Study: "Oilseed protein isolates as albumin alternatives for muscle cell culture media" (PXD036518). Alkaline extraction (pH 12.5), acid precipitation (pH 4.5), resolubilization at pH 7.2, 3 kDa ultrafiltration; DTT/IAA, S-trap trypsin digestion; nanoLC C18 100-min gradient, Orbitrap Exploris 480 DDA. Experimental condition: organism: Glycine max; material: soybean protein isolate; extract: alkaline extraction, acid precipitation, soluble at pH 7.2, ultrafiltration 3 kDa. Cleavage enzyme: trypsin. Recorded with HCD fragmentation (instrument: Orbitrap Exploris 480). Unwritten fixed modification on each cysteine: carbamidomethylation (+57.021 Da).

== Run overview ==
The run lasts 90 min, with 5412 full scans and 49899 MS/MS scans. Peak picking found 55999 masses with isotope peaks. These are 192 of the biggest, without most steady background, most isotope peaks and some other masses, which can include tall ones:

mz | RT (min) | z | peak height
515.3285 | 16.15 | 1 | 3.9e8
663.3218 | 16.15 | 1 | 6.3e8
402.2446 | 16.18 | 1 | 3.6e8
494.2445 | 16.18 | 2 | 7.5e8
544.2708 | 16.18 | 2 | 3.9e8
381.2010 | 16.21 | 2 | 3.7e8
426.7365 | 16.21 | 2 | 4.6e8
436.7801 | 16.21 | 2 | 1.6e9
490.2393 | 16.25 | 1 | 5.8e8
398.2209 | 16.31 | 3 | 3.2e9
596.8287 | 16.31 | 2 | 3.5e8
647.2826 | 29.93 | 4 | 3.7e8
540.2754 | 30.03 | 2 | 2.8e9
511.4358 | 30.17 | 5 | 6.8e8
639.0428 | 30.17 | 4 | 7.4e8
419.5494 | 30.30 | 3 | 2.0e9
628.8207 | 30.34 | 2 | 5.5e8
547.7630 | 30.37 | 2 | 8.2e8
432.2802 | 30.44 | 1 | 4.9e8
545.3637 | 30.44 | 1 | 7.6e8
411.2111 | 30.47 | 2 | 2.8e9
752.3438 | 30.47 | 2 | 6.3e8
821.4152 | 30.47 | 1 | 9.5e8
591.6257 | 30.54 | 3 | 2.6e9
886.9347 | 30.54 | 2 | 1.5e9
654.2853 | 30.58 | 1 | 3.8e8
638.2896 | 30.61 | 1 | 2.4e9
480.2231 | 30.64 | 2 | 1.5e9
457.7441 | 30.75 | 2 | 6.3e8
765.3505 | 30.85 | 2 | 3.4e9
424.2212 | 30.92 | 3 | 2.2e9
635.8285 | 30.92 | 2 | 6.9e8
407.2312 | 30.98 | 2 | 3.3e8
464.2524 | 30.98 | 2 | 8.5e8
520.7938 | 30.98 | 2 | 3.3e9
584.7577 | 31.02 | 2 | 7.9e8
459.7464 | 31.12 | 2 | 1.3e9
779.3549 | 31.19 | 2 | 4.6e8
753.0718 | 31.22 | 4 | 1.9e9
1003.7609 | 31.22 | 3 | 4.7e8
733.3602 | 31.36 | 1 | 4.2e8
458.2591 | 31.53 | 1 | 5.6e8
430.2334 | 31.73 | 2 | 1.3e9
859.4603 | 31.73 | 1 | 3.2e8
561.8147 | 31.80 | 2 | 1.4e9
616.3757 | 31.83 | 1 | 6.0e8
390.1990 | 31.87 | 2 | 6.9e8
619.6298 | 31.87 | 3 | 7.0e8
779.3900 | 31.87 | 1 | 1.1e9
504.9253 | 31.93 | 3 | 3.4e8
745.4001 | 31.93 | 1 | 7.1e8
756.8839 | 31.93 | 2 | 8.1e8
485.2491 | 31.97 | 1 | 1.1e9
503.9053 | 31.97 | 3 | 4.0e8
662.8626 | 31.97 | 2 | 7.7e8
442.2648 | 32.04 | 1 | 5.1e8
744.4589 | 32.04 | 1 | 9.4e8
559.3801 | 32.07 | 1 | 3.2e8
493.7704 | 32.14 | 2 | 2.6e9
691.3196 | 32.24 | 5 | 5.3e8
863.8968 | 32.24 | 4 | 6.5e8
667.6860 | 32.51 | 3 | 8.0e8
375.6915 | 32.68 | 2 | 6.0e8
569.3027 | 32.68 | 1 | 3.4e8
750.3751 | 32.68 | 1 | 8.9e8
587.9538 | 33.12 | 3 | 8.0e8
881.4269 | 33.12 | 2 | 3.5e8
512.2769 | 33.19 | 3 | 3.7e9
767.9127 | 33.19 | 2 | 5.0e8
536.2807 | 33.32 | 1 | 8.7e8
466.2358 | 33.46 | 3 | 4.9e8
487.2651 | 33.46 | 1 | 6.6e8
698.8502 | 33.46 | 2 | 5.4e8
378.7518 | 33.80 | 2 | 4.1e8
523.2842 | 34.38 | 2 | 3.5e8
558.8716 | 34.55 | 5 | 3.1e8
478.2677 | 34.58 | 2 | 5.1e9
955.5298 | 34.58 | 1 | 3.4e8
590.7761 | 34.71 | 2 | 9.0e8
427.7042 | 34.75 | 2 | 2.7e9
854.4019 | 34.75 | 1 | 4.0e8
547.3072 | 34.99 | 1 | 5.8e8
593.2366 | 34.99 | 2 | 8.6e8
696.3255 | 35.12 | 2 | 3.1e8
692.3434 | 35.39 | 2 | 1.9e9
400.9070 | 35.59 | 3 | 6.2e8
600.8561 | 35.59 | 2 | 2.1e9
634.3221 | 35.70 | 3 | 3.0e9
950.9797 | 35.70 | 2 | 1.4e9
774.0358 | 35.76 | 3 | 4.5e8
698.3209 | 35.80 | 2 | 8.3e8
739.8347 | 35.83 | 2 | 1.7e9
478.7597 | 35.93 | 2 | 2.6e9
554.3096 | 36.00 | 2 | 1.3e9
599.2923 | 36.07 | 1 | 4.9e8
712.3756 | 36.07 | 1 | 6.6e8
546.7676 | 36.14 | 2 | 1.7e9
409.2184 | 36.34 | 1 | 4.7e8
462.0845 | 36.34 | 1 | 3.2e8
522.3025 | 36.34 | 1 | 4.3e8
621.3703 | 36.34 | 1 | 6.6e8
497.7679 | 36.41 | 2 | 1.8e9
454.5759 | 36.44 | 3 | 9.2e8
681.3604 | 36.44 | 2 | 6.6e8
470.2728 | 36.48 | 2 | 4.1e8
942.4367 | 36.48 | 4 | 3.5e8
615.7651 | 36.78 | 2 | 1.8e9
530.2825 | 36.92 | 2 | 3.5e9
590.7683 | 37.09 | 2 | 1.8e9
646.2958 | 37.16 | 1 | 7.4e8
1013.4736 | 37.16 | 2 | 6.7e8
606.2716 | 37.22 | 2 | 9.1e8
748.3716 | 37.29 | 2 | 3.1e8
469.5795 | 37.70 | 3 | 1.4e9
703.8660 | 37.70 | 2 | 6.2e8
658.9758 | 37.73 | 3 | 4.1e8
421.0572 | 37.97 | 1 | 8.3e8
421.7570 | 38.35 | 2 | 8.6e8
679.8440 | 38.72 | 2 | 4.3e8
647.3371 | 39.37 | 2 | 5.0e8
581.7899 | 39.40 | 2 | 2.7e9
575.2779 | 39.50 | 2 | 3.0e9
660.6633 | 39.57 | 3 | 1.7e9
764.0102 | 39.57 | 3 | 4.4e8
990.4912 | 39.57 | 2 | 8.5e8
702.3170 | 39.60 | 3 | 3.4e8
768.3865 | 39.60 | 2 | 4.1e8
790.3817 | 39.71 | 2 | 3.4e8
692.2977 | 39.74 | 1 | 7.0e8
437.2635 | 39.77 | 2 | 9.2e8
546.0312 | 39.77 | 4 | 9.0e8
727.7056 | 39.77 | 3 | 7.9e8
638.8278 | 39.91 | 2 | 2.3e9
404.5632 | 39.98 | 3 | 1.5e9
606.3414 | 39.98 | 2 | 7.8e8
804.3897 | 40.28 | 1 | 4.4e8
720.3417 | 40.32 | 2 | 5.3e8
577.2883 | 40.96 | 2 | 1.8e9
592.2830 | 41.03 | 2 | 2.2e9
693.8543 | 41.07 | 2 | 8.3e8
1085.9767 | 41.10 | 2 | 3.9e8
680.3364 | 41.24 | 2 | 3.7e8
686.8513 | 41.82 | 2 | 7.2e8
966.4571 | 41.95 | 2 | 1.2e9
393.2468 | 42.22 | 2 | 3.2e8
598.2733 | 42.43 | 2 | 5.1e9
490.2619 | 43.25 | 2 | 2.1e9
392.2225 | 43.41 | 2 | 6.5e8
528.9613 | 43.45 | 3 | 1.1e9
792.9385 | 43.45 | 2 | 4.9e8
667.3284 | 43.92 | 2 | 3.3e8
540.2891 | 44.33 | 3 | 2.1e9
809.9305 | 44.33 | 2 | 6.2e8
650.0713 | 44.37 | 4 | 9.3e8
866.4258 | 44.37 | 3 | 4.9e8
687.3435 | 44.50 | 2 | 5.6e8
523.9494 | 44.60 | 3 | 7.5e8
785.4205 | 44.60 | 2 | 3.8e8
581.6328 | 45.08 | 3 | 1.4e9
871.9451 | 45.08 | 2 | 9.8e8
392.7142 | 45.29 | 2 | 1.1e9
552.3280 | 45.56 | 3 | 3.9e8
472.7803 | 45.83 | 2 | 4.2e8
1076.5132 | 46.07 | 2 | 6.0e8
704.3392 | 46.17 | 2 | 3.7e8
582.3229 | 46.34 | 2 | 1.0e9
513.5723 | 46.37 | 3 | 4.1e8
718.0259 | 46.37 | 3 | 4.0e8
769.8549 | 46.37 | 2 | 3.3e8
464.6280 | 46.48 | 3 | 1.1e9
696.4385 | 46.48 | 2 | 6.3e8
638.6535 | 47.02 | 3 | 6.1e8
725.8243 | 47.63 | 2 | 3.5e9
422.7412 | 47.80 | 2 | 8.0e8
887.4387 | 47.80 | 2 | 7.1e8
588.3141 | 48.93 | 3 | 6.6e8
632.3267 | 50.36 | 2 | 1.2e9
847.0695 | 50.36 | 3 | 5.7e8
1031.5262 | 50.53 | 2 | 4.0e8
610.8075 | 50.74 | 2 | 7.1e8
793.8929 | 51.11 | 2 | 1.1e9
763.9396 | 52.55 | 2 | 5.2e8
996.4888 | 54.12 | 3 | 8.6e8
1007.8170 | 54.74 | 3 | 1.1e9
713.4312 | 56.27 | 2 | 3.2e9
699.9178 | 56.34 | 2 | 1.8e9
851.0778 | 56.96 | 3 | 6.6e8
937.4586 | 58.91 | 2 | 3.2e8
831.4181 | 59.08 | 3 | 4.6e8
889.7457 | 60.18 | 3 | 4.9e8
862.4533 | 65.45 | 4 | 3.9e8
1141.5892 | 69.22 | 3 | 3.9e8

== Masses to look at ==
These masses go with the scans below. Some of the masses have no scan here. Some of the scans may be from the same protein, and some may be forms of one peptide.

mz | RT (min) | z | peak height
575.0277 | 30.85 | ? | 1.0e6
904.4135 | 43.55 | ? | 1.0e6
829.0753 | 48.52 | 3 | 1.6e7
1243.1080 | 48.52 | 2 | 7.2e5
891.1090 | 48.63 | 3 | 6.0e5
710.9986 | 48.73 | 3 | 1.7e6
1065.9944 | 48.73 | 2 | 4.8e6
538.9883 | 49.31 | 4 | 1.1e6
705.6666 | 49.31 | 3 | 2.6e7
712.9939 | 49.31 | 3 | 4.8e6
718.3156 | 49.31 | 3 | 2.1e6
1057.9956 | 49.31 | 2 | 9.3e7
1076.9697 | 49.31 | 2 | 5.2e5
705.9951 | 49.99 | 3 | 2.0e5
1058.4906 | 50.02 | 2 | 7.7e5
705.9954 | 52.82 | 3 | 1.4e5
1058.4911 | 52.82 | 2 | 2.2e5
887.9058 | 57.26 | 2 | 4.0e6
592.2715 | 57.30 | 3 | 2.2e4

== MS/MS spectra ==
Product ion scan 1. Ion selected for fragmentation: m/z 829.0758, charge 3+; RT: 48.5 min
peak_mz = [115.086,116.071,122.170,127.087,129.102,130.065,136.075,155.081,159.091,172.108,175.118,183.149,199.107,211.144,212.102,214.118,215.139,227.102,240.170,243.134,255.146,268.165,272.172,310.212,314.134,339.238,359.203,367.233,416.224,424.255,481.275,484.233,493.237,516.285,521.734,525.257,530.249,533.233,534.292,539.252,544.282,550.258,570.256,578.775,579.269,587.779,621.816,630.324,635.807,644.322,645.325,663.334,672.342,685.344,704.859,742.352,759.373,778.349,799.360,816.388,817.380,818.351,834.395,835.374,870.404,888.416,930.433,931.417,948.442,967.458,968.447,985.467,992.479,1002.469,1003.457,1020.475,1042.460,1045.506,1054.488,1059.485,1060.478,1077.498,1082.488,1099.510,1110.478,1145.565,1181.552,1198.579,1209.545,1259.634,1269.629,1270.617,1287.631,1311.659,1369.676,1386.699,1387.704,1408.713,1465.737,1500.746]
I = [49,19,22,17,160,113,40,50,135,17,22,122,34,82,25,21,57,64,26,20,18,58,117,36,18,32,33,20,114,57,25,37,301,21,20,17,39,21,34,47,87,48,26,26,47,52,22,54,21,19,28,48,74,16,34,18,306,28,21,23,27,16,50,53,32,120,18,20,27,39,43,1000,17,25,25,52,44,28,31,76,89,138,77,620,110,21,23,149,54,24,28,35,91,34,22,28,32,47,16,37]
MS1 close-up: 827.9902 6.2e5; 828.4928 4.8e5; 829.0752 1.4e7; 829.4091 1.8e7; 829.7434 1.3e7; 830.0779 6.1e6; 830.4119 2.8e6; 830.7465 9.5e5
Matched peaks: 127.087 is internal GP-CO; 136.075 is immonium Y; 155.081 is internal GP; 159.091 is immonium W; 175.118 is y1; 183.149 is internal PL-CO; 199.107 is internal PE-CO; 211.144 is internal PL; 212.102 is internal NP; 214.118 is internal VN; 215.139 is a2; 227.102 is internal PE; 243.134 is b2; 255.146 is y2-NH3; 268.165 is internal GPL; 272.172 is y2; 310.212 is internal PLV; 314.134 is internal PES; 359.203 is y3; 367.233 is internal GPLV; 416.224 is y4; 424.255 is internal PLVN; 484.233 is y9-H2O²⁺; 493.237 is y9²⁺; 516.285 is b4-H2O; 530.249 is b9-H2O²⁺; 534.292 is b4; 539.252 is b9²⁺; 544.282 is y5; 550.258 is y10²⁺; 578.775 is b10-H2O²⁺; 579.269 is b10-NH3²⁺; 587.779 is b10²⁺; 635.807 is b11-NH3²⁺; 644.322 is b11²⁺; 645.325 is b5-H2O; 663.334 is b5; 672.342 is y6; 685.344 is b12-NH3²⁺; 704.859 is y13²⁺; 742.352 is y7-NH3; 759.373 is y7; 816.388 is b7-H2O; 834.395 is b7; 870.404 is y8-H2O; 888.416 is y8; 967.458 is y9-H2O; 968.447 is y9-NH3; 985.467 is y9; 992.479 is a8; 1002.469 is b8-H2O; 1003.457 is b8-NH3; 1020.475 is b8; 1059.485 is b9-H2O; 1060.478 is b9-NH3; 1077.498 is b9; 1082.488 is y10-NH3; 1099.510 is y10; 1181.552 is y11-NH3; 1198.579 is y11; 1259.634 is a11; 1269.629 is b11-H2O; 1270.617 is b11-NH3; 1287.631 is b11; 1311.659 is y12; 1369.676 is b12-NH3; 1386.699 is b12; 1387.704 is b12 isotope; 1408.713 is y13; 1465.737 is y14; 1500.746 is b13
Candidate sequences: {"ELKYEGNWGPLVNPESQQGSPR": "99%"}
Protein: Glycinin G4 (GY4, P02858)

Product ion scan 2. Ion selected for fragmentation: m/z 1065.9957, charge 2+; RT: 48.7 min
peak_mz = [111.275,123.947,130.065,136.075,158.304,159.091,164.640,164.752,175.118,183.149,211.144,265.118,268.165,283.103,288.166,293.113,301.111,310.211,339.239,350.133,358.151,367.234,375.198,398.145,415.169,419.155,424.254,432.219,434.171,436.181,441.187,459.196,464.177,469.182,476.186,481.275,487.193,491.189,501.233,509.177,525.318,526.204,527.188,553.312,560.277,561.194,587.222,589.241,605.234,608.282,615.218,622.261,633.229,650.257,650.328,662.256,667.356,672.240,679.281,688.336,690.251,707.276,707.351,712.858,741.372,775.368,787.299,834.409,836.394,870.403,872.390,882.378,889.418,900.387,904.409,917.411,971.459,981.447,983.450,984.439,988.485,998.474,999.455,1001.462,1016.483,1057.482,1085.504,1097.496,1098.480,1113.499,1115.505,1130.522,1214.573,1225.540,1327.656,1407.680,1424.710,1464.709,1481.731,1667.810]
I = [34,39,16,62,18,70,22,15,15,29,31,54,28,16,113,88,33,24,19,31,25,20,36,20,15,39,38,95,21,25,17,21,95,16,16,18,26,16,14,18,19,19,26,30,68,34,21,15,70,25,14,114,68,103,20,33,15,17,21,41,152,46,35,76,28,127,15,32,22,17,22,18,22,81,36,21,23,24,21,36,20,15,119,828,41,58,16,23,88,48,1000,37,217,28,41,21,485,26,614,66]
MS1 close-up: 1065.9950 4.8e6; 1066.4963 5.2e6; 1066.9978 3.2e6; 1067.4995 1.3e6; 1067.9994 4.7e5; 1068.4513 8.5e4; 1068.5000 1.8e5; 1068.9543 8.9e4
Matched peaks: 136.075 is immonium Y; 159.091 is immonium W; 175.118 is y1; 183.149 is internal PL-CO; 211.144 is internal PL; 265.118 is a2; 268.165 is internal GPL; 283.103 is internal EGN-H2O; 288.166 is y2; 293.113 is b2; 301.111 is internal EGN; 310.211 is internal PLV; 350.133 is b3; 358.151 is internal GNW; 367.234 is internal GPLV; 375.198 is y3; 415.169 is internal GNWG; 424.254 is internal PLVN; 432.219 is y4; 436.181 is a4; 464.177 is b4; 487.193 is internal EGNW; 501.233 is y9²⁺; 560.277 is y5; 622.261 is a5; 633.229 is b5-NH3; 650.257 is b5; 679.281 is a6; 688.336 is y6; 690.251 is b6-NH3; 707.276 is b6; 712.858 is y13²⁺; 741.372 is y14²⁺; 775.368 is y7; 787.299 is b7-NH3; 834.409 is y15²⁺; 889.418 is a8; 900.387 is b8-NH3; 904.409 is y8; 917.411 is b8; 983.450 is y9-H2O; 984.439 is y9-NH3; 988.485 is a9; 998.474 is b9-H2O; 999.455 is b9-NH3; 1001.462 is y9; 1016.483 is b9; 1057.482 is p-NH3²⁺; 1097.496 is y10-H2O; 1098.480 is y10-NH3; 1113.499 is b10-NH3; 1115.505 is y10; 1130.522 is b10; 1214.573 is y11; 1327.656 is y12; 1407.680 is y13-NH3; 1424.710 is y13; 1464.709 is y14-NH3; 1481.731 is y14; 1667.810 is y15
Candidate sequences: {"YEGNWGPLVNPESQQGSP(ox)R": "90%"}
Protein: Glycinin G4 (GY4, P02858)

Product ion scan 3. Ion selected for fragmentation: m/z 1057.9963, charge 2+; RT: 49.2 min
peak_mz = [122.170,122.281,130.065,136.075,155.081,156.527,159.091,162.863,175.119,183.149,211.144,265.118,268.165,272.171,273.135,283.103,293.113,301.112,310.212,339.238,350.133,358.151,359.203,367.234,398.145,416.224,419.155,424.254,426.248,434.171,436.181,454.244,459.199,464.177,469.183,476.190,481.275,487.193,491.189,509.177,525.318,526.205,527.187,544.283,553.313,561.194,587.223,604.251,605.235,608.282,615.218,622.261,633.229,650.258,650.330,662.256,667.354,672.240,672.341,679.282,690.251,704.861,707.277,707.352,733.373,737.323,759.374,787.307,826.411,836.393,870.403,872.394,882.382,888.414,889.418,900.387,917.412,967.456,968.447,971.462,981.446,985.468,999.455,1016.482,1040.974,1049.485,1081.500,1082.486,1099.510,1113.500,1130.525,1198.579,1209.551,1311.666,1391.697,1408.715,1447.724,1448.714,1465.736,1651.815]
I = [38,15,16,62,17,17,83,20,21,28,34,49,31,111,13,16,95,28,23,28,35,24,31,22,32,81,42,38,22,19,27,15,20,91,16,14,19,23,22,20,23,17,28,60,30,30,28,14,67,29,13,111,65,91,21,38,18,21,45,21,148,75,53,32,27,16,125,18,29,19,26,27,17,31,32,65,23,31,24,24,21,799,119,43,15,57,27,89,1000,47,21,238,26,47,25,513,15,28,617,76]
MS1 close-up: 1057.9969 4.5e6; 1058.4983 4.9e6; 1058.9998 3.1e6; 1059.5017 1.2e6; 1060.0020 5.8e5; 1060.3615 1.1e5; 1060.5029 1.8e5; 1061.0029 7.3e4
Relative to scan 2, the neutral mass is about 16.00 Da lighter. Shared peaks include that scan's b3, b4, b5, b6, b8, b9, b10 and y1. Moved by the same mass: scan 2's y2 to 272.171, y3 to 359.203, y4 to 416.224, y5 to 544.283, y6 to 672.341.
Matched peaks: 136.075 is immonium Y; 155.081 is internal GP; 159.091 is immonium W; 175.119 is y1; 183.149 is internal PL-CO; 211.144 is internal PL; 265.118 is a2; 268.165 is internal GPL; 272.171 is y2; 283.103 is internal EGN-H2O; 293.113 is b2; 301.112 is internal EGN; 310.212 is internal PLV; 350.133 is b3; 358.151 is internal GNW; 359.203 is y3; 367.234 is internal GPLV; 416.224 is y4; 424.254 is internal PLVN; 436.181 is a4; 454.244 is internal WGPL; 464.177 is b4; 487.193 is internal EGNW; 544.283 is y5; 622.261 is a5; 633.229 is b5-NH3; 650.258 is b5; 672.341 is y6; 679.282 is a6; 690.251 is b6-NH3; 704.861 is y13²⁺; 707.277 is b6; 733.373 is y14²⁺; 759.374 is y7; 787.307 is b7-NH3; 826.411 is y15²⁺; 870.403 is y8-H2O; 888.414 is y8; 889.418 is a8; 900.387 is b8-NH3; 917.412 is b8; 967.456 is y9-H2O; 968.447 is y9-NH3; 985.468 is y9; 999.455 is b9-NH3; 1016.482 is b9; 1049.485 is p-NH3²⁺; 1081.500 is y10-H2O; 1082.486 is y10-NH3; 1099.510 is y10; 1113.500 is b10-NH3; 1130.525 is b10; 1198.579 is y11; 1311.666 is y12; 1391.697 is y13-NH3; 1408.715 is y13; 1447.724 is y14-H2O; 1448.714 is y14-NH3; 1465.736 is y14; 1651.815 is y15
Candidate sequences: {"YEGNWGPLVNPESQQGSPR": "99%"}
Protein: Glycinin G4 (GY4, P02858)

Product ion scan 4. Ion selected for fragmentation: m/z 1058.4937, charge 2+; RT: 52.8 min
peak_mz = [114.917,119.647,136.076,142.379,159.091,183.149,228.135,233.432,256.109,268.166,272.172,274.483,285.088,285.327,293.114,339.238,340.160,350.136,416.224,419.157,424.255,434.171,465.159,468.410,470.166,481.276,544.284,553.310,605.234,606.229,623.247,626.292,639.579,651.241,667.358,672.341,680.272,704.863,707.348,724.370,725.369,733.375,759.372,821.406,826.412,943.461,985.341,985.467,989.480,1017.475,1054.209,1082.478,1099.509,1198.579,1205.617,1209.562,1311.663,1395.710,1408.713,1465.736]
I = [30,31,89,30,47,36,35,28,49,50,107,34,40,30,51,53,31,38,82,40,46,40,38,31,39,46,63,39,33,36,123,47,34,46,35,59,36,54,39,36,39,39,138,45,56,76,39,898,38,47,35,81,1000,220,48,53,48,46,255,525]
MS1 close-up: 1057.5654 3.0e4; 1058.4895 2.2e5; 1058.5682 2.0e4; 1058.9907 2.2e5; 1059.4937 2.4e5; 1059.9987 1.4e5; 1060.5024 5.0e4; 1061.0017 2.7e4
Compared with scan 3, the neutral mass is about 0.99 Da heavier. The peaks in common include scan 3's y10, y11, y12, y13, y13²⁺, y14, y14²⁺ and y15²⁺. Shifted by that mass: that scan's b4 to 465.159, b5 to 651.241, b9 to 1017.475.
Matched peaks: 136.076 is immonium Y; 159.091 is immonium W; 268.166 is internal GPL; 272.172 is y2; 293.114 is b2; 350.136 is b3; 416.224 is y4; 424.255 is internal PLVN; 465.159 is b4; 544.284 is y5; 623.247 is a5; 651.241 is b5; 672.341 is y6; 704.863 is y13²⁺; 724.370 is y14-H2O²⁺; 733.375 is y14²⁺; 759.372 is y7; 826.412 is y15²⁺; 985.467 is y9; 1017.475 is b9; 1082.478 is y10-NH3; 1099.509 is y10; 1198.579 is y11; 1311.663 is y12; 1408.713 is y13; 1465.736 is y14
Candidate sequences: {"YEGN(deam)WGPLVNPESQQGSPR": "99%"}
Protein: Glycinin G4 (GY4, P02858)

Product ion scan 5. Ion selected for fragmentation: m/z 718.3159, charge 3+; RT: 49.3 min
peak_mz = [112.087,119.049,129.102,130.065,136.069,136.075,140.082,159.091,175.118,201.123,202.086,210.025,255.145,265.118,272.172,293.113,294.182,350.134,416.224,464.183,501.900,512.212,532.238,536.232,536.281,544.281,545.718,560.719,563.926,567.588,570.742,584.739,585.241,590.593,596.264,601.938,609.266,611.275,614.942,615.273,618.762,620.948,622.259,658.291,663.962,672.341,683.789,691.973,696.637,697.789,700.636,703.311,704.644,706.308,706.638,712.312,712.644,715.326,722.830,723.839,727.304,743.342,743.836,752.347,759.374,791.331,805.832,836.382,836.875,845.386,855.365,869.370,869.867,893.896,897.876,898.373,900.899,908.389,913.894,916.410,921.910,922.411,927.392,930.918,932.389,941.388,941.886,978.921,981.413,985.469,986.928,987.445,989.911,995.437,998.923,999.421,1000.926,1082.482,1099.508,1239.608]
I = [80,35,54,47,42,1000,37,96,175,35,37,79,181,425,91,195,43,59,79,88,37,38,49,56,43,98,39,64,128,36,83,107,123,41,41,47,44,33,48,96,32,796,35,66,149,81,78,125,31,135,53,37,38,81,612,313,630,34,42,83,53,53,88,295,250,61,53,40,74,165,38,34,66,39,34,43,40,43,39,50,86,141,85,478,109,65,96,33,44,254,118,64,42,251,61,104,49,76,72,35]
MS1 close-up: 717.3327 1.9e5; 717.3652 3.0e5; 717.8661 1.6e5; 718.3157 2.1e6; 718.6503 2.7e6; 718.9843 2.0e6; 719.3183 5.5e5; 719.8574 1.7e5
Against scan 3, this peptide measures about 37.95 Da heavier. The peaks in common include that scan's b3, b4, y1, y2, y4, y5, y6 and y7. Moved by the same mass, divided by the ion's charge: scan 3's y13²⁺ to 723.839, y14²⁺ to 752.347, y15²⁺ to 845.386.
Matched peaks: 112.087 is immonium R-NH3; 136.075 is immonium Y; 159.091 is immonium W; 175.118 is y1; 255.145 is y2-NH3; 265.118 is a2; 272.172 is y2; 293.113 is b2; 350.134 is b3; 416.224 is y4; 464.183 is b4; 512.212 is y9²⁺; 544.281 is y5; 560.719 is y10-NH3²⁺; 601.938 is y16³⁺; 618.762 is y11²⁺; 620.948 is y17³⁺; 663.962 is y18³⁺; 672.341 is y6; 712.312 is p-H2O³⁺; 712.644 is p-NH3³⁺; 715.326 is y13-NH3²⁺; 723.839 is y13²⁺; 743.342 is y14-H2O²⁺; 743.836 is y14-NH3²⁺; 752.347 is y14²⁺; 759.374 is y7; 836.382 is y15-H2O²⁺; 836.875 is y15-NH3²⁺; 845.386 is y15²⁺; 893.896 is y16-NH3²⁺; 921.910 is y17-H2O²⁺; 922.411 is y17-NH3²⁺; 930.918 is y17²⁺; 986.928 is y18-NH3²⁺; 995.437 is y18²⁺
Candidate sequences: {"YEGNWGPLVNPESQQGSPR with a calcium ion in place of two protons (+37.947 Da) (unlocalised)": "90%"}
Protein: Glycinin G4 (GY4, P02858)

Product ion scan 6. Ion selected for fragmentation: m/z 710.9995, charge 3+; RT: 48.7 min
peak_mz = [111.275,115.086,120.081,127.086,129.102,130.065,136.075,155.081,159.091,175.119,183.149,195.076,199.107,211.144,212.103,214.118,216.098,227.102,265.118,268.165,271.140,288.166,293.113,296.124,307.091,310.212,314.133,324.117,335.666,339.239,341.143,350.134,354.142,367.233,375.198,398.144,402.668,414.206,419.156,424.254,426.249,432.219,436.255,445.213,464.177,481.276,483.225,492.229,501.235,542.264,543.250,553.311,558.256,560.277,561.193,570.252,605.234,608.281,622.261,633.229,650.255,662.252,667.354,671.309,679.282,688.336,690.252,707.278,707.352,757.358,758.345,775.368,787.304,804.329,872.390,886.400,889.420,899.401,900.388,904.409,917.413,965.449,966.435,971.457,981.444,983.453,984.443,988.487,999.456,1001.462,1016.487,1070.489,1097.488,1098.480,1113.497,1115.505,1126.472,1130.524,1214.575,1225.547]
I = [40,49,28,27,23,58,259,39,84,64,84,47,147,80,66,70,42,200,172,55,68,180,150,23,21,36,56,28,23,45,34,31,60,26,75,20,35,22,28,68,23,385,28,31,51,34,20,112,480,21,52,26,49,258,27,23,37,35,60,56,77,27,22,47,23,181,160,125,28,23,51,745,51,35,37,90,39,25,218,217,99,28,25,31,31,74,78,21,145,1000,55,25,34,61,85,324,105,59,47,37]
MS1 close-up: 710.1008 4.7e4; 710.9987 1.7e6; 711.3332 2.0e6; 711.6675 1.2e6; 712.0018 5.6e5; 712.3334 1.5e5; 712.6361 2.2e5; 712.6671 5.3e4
Same neutral mass as scan 2, at another charge and at about the same time. Shared peaks include that scan's y5, y6, y7, y8, y9, y9²⁺, y10 and y11.
Matched peaks: 127.086 is internal GP-CO; 136.075 is immonium Y; 155.081 is internal GP; 159.091 is immonium W; 175.119 is y1; 183.149 is internal PL-CO; 199.107 is internal PE-CO; 211.144 is internal PL; 212.103 is internal NP; 214.118 is internal VN; 216.098 is internal SQ; 227.102 is internal PE; 265.118 is a2; 268.165 is internal GPL; 271.140 is y2-NH3; 288.166 is y2; 293.113 is b2; 296.124 is internal PES-H2O; 310.212 is internal PLV; 314.133 is internal PES; 335.666 is y6-H2O²⁺; 341.143 is internal NPE; 350.134 is b3; 367.233 is internal GPLV; 375.198 is y3; 414.206 is y4-H2O; 424.254 is internal PLVN; 432.219 is y4; 464.177 is b4; 492.229 is y9-H2O²⁺; 501.235 is y9²⁺; 542.264 is y5-H2O; 543.250 is y5-NH3; 558.256 is y10²⁺; 560.277 is y5; 570.252 is internal PESQQ; 622.261 is a5; 633.229 is b5-NH3; 650.255 is b5; 671.309 is y6-NH3; 679.282 is a6; 688.336 is y6; 690.252 is b6-NH3; 707.278 is b6; 757.358 is y7-H2O; 758.345 is y7-NH3; 775.368 is y7; 787.304 is b7-NH3; 804.329 is b7; 886.400 is y8-H2O; 889.420 is a8; 899.401 is b8-H2O; 900.388 is b8-NH3; 904.409 is y8; 917.413 is b8; 983.453 is y9-H2O; 984.443 is y9-NH3; 988.487 is a9; 999.456 is b9-NH3; 1001.462 is y9; 1016.487 is b9; 1097.488 is y10-H2O; 1098.480 is y10-NH3; 1113.497 is b10-NH3; 1115.505 is y10; 1130.524 is b10; 1214.575 is y11
Candidate sequences: {"YEGNWGPLVNPESQQGSP(ox)R": "90%"}
Protein: Glycinin G4 (GY4, P02858)

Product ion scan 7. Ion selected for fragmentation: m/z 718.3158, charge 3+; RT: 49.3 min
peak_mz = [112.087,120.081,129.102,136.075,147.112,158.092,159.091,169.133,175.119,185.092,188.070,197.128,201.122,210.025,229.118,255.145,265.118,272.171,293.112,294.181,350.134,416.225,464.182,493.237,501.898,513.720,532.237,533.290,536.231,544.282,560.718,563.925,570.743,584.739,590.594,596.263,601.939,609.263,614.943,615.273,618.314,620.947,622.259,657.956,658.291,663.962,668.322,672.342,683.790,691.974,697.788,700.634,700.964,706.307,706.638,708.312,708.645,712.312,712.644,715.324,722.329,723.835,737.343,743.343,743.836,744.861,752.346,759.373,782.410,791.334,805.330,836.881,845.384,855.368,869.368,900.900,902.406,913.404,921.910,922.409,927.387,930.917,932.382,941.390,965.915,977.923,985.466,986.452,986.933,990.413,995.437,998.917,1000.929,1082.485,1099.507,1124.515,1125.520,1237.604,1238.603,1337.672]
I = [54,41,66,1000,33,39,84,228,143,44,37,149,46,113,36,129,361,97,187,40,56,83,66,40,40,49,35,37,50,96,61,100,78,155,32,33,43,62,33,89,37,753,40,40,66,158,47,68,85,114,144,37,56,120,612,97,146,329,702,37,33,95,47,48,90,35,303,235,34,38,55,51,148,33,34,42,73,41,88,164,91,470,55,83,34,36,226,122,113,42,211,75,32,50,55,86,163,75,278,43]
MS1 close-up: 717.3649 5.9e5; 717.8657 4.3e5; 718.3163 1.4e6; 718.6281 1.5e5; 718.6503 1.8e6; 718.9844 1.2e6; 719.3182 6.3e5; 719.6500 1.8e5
Same neutral mass and time as scan 5, whose y13²⁺, y14²⁺, y15²⁺, y16³⁺, y17²⁺, y17³⁺, y18²⁺ and y18³⁺ recur. So this is probably the same peptide, though this scan can't settle it alone.
Matched peaks: none
Candidate sequences: no peptide assigned

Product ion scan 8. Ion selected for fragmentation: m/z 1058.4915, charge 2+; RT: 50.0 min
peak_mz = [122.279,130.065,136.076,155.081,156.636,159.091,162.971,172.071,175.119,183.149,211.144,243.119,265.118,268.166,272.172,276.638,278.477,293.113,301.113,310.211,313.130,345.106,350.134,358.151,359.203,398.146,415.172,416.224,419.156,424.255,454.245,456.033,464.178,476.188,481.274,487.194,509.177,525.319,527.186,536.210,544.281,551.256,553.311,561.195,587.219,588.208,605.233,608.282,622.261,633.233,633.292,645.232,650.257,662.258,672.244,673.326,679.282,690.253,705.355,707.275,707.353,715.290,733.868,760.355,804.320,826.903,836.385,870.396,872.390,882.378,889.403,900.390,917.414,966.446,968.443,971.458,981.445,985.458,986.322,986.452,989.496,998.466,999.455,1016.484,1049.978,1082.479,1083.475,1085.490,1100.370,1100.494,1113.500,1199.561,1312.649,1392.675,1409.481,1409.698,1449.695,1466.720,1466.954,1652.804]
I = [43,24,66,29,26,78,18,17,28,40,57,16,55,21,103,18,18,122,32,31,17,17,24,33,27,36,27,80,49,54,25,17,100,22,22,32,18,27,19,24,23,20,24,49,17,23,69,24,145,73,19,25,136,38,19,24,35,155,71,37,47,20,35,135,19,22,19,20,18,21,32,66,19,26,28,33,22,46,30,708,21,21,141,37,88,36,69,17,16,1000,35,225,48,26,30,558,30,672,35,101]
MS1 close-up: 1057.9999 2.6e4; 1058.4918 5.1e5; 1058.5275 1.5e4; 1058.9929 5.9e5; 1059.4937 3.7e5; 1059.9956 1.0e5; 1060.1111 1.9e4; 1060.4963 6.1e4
The same precursor as scan 4, but 3 min earlier. A modification may sit on another residue here, which would move the fragments between the two sites. Recurring here: scan 4's b2, b3, y2, y4 and y5.
Matched peaks: 136.076 is immonium Y; 155.081 is internal GP; 159.091 is immonium W; 172.071 is internal GN; 175.119 is y1; 183.149 is internal PL-CO; 211.144 is internal PL; 265.118 is a2; 268.166 is internal GPL; 272.172 is y2; 293.113 is b2; 301.113 is internal EGN; 310.211 is internal PLV; 350.134 is b3; 358.151 is internal GNW; 359.203 is y3; 415.172 is internal GNWG; 416.224 is y4; 424.255 is internal PLVN; 454.245 is internal WGPL; 464.178 is b4; 487.194 is internal EGNW; 544.281 is y5; 622.261 is a5; 633.233 is b5-NH3; 650.257 is b5; 673.326 is y6; 679.282 is a6; 690.253 is b6-NH3; 705.355 is y13²⁺; 707.275 is b6; 733.868 is y14²⁺; 760.355 is y7; 826.903 is y15²⁺; 889.403 is y8; 900.390 is b8-NH3; 917.414 is b8; 968.443 is y9-H2O; 986.452 is y9; 998.466 is b9-H2O; 999.455 is b9-NH3; 1016.484 is b9; 1049.978 is p-NH3²⁺; 1082.479 is y10-H2O; 1083.475 is y10-NH3; 1100.494 is y10; 1113.500 is b10-NH3; 1199.561 is y11; 1312.649 is y12; 1392.675 is y13-NH3; 1409.698 is y13; 1449.695 is y14-NH3; 1466.720 is y14; 1652.804 is y15
Candidate sequences: {"YEGNWGPLVNPESQ(deam)QGSPR": "90%", "YEGNWGPLVNPESQQ(deam)GSPR": "5%"}
Protein: Glycinin G4 (GY4, P02858)

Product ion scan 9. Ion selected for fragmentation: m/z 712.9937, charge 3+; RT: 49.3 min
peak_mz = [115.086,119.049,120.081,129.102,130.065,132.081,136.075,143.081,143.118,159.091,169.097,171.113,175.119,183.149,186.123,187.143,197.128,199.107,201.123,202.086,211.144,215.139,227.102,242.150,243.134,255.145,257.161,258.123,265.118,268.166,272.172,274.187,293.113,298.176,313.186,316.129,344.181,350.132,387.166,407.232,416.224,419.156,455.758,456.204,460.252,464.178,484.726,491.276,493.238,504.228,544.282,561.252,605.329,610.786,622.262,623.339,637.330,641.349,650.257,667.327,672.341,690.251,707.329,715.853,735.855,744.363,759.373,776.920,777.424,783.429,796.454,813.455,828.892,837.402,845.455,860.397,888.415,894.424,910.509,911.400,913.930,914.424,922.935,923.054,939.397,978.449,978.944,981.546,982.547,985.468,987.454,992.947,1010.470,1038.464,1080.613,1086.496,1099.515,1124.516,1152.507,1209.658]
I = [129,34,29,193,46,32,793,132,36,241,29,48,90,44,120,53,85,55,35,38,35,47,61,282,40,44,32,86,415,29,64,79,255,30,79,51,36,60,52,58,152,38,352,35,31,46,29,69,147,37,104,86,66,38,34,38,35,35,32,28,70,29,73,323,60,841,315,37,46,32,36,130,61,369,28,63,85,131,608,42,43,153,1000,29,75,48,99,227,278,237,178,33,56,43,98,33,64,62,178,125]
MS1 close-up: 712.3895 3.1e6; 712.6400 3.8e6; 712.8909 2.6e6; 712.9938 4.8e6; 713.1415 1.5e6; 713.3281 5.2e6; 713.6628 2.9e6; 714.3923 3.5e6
Matched peaks: none
Candidate sequences: no reliable match

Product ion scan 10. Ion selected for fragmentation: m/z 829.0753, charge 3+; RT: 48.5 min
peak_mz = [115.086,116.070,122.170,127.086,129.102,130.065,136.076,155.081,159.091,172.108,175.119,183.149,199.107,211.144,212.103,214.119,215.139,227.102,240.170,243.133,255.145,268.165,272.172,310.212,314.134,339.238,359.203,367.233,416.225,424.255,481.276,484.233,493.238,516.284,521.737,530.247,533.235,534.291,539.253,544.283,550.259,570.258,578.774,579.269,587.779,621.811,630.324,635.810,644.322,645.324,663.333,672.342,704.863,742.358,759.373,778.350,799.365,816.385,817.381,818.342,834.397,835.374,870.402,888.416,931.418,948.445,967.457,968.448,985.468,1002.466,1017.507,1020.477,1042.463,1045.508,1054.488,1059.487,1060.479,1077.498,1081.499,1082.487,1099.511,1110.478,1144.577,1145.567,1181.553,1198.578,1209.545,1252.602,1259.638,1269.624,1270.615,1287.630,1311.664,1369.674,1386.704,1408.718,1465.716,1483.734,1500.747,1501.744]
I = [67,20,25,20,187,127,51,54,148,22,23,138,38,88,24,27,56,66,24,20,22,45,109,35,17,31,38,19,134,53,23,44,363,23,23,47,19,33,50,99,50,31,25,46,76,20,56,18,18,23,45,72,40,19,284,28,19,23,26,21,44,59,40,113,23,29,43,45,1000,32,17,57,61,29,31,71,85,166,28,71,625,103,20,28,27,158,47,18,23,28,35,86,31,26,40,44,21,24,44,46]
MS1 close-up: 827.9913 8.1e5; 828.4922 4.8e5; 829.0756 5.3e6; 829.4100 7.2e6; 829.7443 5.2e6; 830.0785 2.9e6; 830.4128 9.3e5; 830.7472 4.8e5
The same precursor as scan 1 and at about the same time. The peaks in common include that scan's y9, y9²⁺, y10, y10²⁺, y11, y12, y13 and y13²⁺.
Matched peaks: 127.086 is internal GP-CO; 136.076 is immonium Y; 155.081 is internal GP; 159.091 is immonium W; 175.119 is y1; 183.149 is internal PL-CO; 199.107 is internal PE-CO; 211.144 is internal PL; 212.103 is internal NP; 214.119 is internal VN; 215.139 is a2; 227.102 is internal PE; 243.133 is b2; 255.145 is y2-NH3; 268.165 is internal GPL; 272.172 is y2; 310.212 is internal PLV; 314.134 is internal PES; 359.203 is y3; 367.233 is internal GPLV; 416.225 is y4; 424.255 is internal PLVN; 484.233 is y9-H2O²⁺; 493.238 is y9²⁺; 516.284 is b4-H2O; 530.247 is b9-H2O²⁺; 534.291 is b4; 539.253 is b9²⁺; 544.283 is y5; 550.259 is y10²⁺; 578.774 is b10-H2O²⁺; 579.269 is b10-NH3²⁺; 587.779 is b10²⁺; 635.810 is b11-NH3²⁺; 644.322 is b11²⁺; 645.324 is b5-H2O; 663.333 is b5; 672.342 is y6; 704.863 is y13²⁺; 759.373 is y7; 816.385 is b7-H2O; 834.397 is b7; 870.402 is y8-H2O; 888.416 is y8; 967.457 is y9-H2O; 968.448 is y9-NH3; 985.468 is y9; 1002.466 is b8-H2O; 1020.477 is b8; 1059.487 is b9-H2O; 1060.479 is b9-NH3; 1077.498 is b9; 1081.499 is y10-H2O; 1082.487 is y10-NH3; 1099.511 is y10; 1181.553 is y11-NH3; 1198.578 is y11; 1259.638 is a11; 1269.624 is b11-H2O; 1270.615 is b11-NH3; 1287.630 is b11; 1311.664 is y12; 1369.674 is b12-NH3; 1386.704 is b12; 1408.718 is y13; 1500.747 is b13; 1501.744 is b13 isotope
Candidate sequences: {"ELKYEGNWGPLVNPESQQGSPR": "99%"}
Protein: Glycinin G4 (GY4, P02858)

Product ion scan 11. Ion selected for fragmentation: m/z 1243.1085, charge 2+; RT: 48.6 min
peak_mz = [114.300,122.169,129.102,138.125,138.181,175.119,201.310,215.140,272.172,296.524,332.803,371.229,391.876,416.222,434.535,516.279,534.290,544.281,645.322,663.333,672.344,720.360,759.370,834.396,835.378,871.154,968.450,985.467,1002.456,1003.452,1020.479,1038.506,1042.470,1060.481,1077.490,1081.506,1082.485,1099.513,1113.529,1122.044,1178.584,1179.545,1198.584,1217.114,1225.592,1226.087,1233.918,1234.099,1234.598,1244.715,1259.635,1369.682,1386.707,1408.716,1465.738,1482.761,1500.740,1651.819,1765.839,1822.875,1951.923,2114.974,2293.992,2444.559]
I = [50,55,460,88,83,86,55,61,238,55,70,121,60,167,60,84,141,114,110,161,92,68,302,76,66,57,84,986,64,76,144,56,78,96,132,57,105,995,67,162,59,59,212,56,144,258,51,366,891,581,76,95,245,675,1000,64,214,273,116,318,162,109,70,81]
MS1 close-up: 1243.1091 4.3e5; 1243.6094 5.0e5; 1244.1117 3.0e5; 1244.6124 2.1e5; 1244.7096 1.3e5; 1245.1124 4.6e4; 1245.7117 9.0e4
The same neutral mass as scan 10, in a different charge state and at about the same time. The peaks in common include that scan's y4, y5, y6, y7, y9, y10, y11 and y13.
Matched peaks: 175.119 is y1; 215.140 is a2; 272.172 is y2; 371.229 is b3; 416.222 is y4; 516.279 is b4-H2O; 534.290 is b4; 544.281 is y5; 645.322 is b5-H2O; 663.333 is b5; 672.344 is y6; 720.360 is b6; 759.370 is y7; 834.396 is b7; 968.450 is y9-NH3; 985.467 is y9; 1002.456 is b8-H2O; 1003.452 is b8-NH3; 1020.479 is b8; 1060.481 is b9-NH3; 1077.490 is b9; 1081.506 is y10-H2O; 1082.485 is y10-NH3; 1099.513 is y10; 1113.529 is y20-NH3²⁺; 1122.044 is y20²⁺; 1178.584 is y21²⁺; 1198.584 is y11; 1234.099 is p-H2O²⁺; 1234.598 is p-NH3²⁺; 1369.682 is b12-NH3; 1386.707 is b12; 1408.716 is y13; 1465.738 is y14; 1500.740 is b13; 1651.819 is y15; 1765.839 is y16; 1822.875 is y17; 1951.923 is y18; 2114.974 is y19
Candidate sequences: {"ELKYEGNWGPLVNPESQQGSPR": "99%"}
Protein: Glycinin G4 (GY4, P02858)

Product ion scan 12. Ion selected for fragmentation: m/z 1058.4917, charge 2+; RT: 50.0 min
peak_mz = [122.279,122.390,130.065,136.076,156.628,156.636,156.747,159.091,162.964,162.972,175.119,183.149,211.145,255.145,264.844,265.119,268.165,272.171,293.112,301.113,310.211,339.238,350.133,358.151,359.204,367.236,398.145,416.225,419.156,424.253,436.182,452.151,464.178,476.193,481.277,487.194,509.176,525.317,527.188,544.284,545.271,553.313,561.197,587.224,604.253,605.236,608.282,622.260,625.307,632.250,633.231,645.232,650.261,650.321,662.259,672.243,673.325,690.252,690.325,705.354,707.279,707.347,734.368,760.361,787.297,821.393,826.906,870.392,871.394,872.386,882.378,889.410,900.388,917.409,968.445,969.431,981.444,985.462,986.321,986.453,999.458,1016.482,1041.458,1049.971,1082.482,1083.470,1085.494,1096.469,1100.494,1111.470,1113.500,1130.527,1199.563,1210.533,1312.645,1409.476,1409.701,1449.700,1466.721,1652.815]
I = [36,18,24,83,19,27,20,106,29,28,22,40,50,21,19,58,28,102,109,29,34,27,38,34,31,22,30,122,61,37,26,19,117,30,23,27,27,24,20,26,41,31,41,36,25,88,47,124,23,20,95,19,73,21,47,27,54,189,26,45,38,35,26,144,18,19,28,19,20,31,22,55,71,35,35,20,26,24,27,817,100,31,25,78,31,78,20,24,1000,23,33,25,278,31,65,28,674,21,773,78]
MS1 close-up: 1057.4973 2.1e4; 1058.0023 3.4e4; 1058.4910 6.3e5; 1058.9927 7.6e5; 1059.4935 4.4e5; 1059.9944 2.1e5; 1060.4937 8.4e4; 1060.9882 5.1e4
Same precursor as scan 8 and at about the same time. A modification may sit on another residue here, which would move the fragments between the two sites. Recurring here: scan 8's y10, y11, y12, y13, y13²⁺, y14, y15 and y15²⁺.
Matched peaks: 136.076 is immonium Y; 159.091 is immonium W; 175.119 is y1; 183.149 is internal PL-CO; 211.145 is internal PL; 255.145 is y2-NH3; 265.119 is a2; 268.165 is internal GPL; 272.171 is y2; 293.112 is b2; 301.113 is internal EGN; 310.211 is internal PLV; 350.133 is b3; 358.151 is internal GNW; 359.204 is y3; 367.236 is internal GPLV; 416.225 is y4; 424.253 is internal PLVN; 436.182 is a4; 464.178 is b4; 487.194 is internal EGNW; 545.271 is y5; 622.260 is a5; 632.250 is b5-H2O; 633.231 is b5-NH3; 650.261 is b5; 673.325 is y6; 690.252 is b6-NH3; 705.354 is y13²⁺; 707.279 is b6; 760.361 is y7; 787.297 is b7-NH3; 826.906 is y15²⁺; 871.394 is y8-H2O; 900.388 is b8-NH3; 917.409 is b8; 968.445 is y9-H2O; 969.431 is y9-NH3; 986.453 is y9; 999.458 is b9-NH3; 1016.482 is b9; 1049.971 is p-NH3²⁺; 1082.482 is y10-H2O; 1083.470 is y10-NH3; 1100.494 is y10; 1113.500 is b10-NH3; 1130.527 is b10; 1199.563 is y11; 1312.645 is y12; 1409.701 is y13; 1449.700 is y14-NH3; 1466.721 is y14; 1652.815 is y15
Candidate sequences: {"YEGNWGPLVNPESQQ(deam)GSPR": "65%", "YEGNWGPLVNPESQ(deam)QGSPR": "35%"}
Protein: Glycinin G4 (GY4, P02858)

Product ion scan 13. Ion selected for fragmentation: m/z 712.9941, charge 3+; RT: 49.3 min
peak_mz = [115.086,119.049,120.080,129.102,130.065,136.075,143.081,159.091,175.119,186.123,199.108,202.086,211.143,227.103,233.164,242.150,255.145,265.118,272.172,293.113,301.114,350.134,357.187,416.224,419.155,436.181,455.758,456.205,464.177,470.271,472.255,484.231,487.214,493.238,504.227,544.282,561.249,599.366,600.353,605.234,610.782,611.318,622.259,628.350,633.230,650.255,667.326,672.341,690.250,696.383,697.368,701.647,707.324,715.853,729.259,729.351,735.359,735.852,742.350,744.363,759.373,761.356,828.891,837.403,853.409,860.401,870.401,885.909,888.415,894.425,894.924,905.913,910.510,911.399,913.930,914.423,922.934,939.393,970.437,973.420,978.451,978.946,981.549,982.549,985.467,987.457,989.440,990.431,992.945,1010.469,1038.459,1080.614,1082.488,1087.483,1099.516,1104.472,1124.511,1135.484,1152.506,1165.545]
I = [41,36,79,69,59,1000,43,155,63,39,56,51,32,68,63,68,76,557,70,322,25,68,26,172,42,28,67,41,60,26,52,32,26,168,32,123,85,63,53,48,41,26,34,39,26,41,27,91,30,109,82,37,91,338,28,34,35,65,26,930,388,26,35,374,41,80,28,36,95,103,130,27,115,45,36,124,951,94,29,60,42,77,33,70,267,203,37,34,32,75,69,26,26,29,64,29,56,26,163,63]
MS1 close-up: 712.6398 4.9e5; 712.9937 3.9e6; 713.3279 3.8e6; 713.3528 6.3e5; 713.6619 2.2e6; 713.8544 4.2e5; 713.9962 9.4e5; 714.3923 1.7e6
Matched peaks: none
Candidate sequences: no peptide assigned

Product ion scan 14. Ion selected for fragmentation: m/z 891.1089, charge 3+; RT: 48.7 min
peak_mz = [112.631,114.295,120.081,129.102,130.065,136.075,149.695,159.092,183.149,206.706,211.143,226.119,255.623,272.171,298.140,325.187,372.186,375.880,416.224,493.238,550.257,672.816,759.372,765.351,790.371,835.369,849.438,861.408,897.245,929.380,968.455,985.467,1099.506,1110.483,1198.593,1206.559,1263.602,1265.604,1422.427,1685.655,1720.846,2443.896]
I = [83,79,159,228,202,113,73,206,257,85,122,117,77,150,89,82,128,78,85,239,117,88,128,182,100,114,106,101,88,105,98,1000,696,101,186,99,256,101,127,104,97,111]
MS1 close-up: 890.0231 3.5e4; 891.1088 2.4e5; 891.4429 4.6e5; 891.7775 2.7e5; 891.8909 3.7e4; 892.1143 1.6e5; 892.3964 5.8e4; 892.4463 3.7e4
Compared with scan 1, this peptide measures about 186.10 Da heavier. Recurring here: scan 1's y2, y4, y7, y9, y9²⁺, y10, y10²⁺ and y11. Shifted by that mass: that scan's b5 to 849.438 (b7 here), b8 to 1206.559 (b10 here), b9 to 1263.602 (b11 here).
Matched peaks: 136.075 is immonium Y; 159.092 is immonium W; 183.149 is internal PL-CO; 211.143 is internal PL; 272.171 is y2; 298.140 is b3-H2O; 416.224 is y4; 493.238 is y9²⁺; 550.257 is y10²⁺; 759.372 is y7; 849.438 is b7; 968.455 is y9-NH3; 985.467 is y9; 1099.506 is y10; 1198.593 is y11; 1206.559 is b10; 1263.602 is b11
Candidate sequences: {"VSELKYEGNWGPLVNPESQQGSPR": "90%"}
Protein: Glycinin G4 (GY4, P02858)

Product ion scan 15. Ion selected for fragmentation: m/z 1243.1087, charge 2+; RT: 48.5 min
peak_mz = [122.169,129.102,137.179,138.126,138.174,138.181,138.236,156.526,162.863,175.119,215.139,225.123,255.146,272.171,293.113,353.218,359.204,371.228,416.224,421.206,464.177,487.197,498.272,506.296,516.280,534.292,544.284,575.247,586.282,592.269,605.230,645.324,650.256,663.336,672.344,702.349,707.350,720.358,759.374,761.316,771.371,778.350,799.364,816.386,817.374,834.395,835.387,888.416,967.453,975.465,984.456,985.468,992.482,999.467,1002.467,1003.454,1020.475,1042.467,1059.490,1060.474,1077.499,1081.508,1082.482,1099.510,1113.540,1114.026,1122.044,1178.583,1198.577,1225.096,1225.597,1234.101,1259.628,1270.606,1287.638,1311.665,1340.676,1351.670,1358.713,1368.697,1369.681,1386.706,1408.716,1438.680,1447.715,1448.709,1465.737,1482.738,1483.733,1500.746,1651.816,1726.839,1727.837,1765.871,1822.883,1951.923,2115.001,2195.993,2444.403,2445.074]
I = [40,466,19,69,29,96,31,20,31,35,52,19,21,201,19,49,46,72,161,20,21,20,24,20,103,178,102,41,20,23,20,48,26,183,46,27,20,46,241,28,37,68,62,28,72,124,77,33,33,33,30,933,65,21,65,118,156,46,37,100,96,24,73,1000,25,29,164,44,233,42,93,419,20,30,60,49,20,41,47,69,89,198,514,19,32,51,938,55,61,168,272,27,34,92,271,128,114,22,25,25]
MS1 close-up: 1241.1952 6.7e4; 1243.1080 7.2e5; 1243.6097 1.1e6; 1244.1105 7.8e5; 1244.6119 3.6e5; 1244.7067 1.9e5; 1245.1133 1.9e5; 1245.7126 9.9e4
Same precursor as scan 11 and at about the same time. Recurring here: scan 11's y14, y15, y16, y17, y18, y19, y20²⁺ and y21²⁺.
Matched peaks: 175.119 is y1; 215.139 is a2; 225.123 is b2-H2O; 255.146 is y2-NH3; 272.171 is y2; 293.113 is internal YE; 353.218 is b3-H2O; 359.204 is y3; 371.228 is b3; 416.224 is y4; 421.206 is internal KYE; 464.177 is internal YEGN; 506.296 is a4; 516.280 is b4-H2O; 534.292 is b4; 544.284 is y5; 645.324 is b5-H2O; 663.336 is b5; 672.344 is y6; 702.349 is b6-H2O; 720.358 is b6; 759.374 is y7; 816.386 is b7-H2O; 817.374 is b7-NH3; 834.395 is b7; 888.416 is y8; 967.453 is y9-H2O; 985.468 is y9; 992.482 is a8; 1002.467 is b8-H2O; 1003.454 is b8-NH3; 1020.475 is b8; 1059.490 is b9-H2O; 1060.474 is b9-NH3; 1077.499 is b9; 1081.508 is y10-H2O; 1082.482 is y10-NH3; 1099.510 is y10; 1113.540 is y20-NH3²⁺; 1122.044 is y20²⁺; 1178.583 is y21²⁺; 1198.577 is y11; 1234.101 is p-H2O²⁺; 1270.606 is b11-NH3; 1287.638 is b11; 1311.665 is y12; 1358.713 is a12; 1368.697 is b12-H2O; 1369.681 is b12-NH3; 1386.706 is b12; 1408.716 is y13; 1447.715 is y14-H2O; 1448.709 is y14-NH3; 1465.737 is y14; 1482.738 is b13-H2O; 1483.733 is b13-NH3; 1500.746 is b13; 1651.816 is y15; 1726.839 is b15; 1727.837 is b15 isotope; 1765.871 is y16; 1822.883 is y17; 1951.923 is y18; 2115.001 is y19
Candidate sequences: {"ELKYEGNWGPLVNPESQQGSPR": "99%"}
Protein: Glycinin G4 (GY4, P02858)

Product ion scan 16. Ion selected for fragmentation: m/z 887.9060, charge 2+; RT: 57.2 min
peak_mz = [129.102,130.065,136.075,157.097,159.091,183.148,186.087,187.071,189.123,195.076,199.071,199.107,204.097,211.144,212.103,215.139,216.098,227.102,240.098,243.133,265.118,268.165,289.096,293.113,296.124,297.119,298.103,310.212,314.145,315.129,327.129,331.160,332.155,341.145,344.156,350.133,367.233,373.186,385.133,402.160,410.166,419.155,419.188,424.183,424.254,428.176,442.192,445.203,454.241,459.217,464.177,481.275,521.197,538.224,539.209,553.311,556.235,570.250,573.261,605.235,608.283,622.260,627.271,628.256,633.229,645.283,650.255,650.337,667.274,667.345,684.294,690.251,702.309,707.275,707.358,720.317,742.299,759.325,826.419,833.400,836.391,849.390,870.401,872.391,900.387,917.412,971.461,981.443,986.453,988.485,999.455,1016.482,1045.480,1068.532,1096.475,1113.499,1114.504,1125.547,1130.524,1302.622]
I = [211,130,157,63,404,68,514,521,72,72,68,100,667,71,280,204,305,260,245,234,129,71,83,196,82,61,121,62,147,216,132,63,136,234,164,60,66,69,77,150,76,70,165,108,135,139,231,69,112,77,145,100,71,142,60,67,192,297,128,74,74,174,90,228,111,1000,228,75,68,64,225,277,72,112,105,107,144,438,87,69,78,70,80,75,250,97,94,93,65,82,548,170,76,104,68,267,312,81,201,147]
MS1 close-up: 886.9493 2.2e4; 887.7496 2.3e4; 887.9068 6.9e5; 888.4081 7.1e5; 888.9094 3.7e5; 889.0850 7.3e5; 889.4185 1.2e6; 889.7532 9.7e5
Relative to scan 3, this peptide measures about 340.18 Da lighter. Recurring here: that scan's b2, b3, b4, b5, b6, b8, b9 and b10. Moved by the same mass: that scan's y5 to 204.097 (y2 here), y6 to 332.155 (y3 here), y7 to 419.188 (y4 here), y9 to 645.283 (y6 here), y10 to 759.325 (y7 here).
Matched peaks: 136.075 is immonium Y; 159.091 is immonium W; 183.148 is internal PL-CO; 186.087 is y2-H2O; 187.071 is y2-NH3; 199.107 is internal PE-CO; 204.097 is y2; 211.144 is internal PL; 212.103 is internal NP; 216.098 is internal SQ; 227.102 is internal PE; 265.118 is a2; 268.165 is internal GPL; 293.113 is b2; 310.212 is internal PLV; 314.145 is y3-H2O; 315.129 is y3-NH3; 332.155 is y3; 341.145 is internal NPE; 344.156 is internal SQQ; 350.133 is b3; 367.233 is internal GPLV; 402.160 is y4-NH3; 419.188 is y4; 424.254 is internal PLVN; 428.176 is internal NPES; 442.192 is internal PESQ; 454.241 is internal WGPL; 464.177 is b4; 570.250 is internal PESQQ; 622.260 is a5; 627.271 is y6-H2O; 628.256 is y6-NH3; 633.229 is b5-NH3; 645.283 is y6; 650.255 is b5; 690.251 is b6-NH3; 707.275 is b6; 742.299 is y7-NH3; 759.325 is y7; 900.387 is b8-NH3; 917.412 is b8; 988.485 is a9; 999.455 is b9-NH3; 1016.482 is b9; 1068.532 is y10; 1113.499 is b10-NH3; 1114.504 is b10-NH3 isotope; 1125.547 is y11; 1130.524 is b10
Candidate sequences: {"YEGNWGPLVNPESQQG": "99%"}
Protein: Glycinin G4 (GY4, P02858)

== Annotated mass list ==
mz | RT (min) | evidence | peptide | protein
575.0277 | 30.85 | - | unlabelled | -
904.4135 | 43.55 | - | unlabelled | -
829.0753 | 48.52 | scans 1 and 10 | ELKYEGNWGPLVNPESQQGSPR | GY4
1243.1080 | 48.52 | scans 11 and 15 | ELKYEGNWGPLVNPESQQGSPR | GY4
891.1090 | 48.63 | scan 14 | VSELKYEGNWGPLVNPESQQGSPR | GY4
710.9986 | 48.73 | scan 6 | YEGNWGPLVNPESQQGSP(ox)R | GY4
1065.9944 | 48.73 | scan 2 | YEGNWGPLVNPESQQGSP(ox)R | GY4
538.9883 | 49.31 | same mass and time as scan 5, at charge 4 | YEGNWGPLVNPESQQGSPR, carrying a calcium ion in place of two protons (+37.947 Da) at an undetermined site | GY4
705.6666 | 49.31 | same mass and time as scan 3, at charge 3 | YEGNWGPLVNPESQQGSPR | GY4
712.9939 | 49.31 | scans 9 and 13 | unlabelled | -
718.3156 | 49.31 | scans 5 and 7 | YEGNWGPLVNPESQQGSPR, carrying a calcium ion in place of two protons (+37.947 Da) at an undetermined site | GY4
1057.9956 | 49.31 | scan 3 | YEGNWGPLVNPESQQGSPR | GY4
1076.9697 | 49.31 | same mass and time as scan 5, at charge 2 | YEGNWGPLVNPESQQGSPR and a calcium ion in place of two protons (+37.947 Da), position not fixed by the fragments | GY4
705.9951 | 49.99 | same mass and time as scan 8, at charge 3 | YEGNWGPLVNPESQ(deam)QGSPR (site uncertain) | GY4
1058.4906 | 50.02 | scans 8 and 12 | YEGNWGPLVNPESQ(deam)QGSPR (site uncertain) | GY4
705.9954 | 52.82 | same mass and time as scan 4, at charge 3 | YEGN(deam)WGPLVNPESQQGSPR | GY4
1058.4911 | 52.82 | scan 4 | YEGN(deam)WGPLVNPESQQGSPR | GY4
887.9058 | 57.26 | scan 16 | YEGNWGPLVNPESQQG | GY4
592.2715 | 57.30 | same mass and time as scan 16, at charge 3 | YEGNWGPLVNPESQQG | GY4

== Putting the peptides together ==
- Scans 1, 2, 3, 4, 5, 6, 8, 10, 11, 12, 14, 15 and 16: 4 peptides of Glycinin G4 (GY4, P02858). These scans cover residues 536-559 of its 563 residues.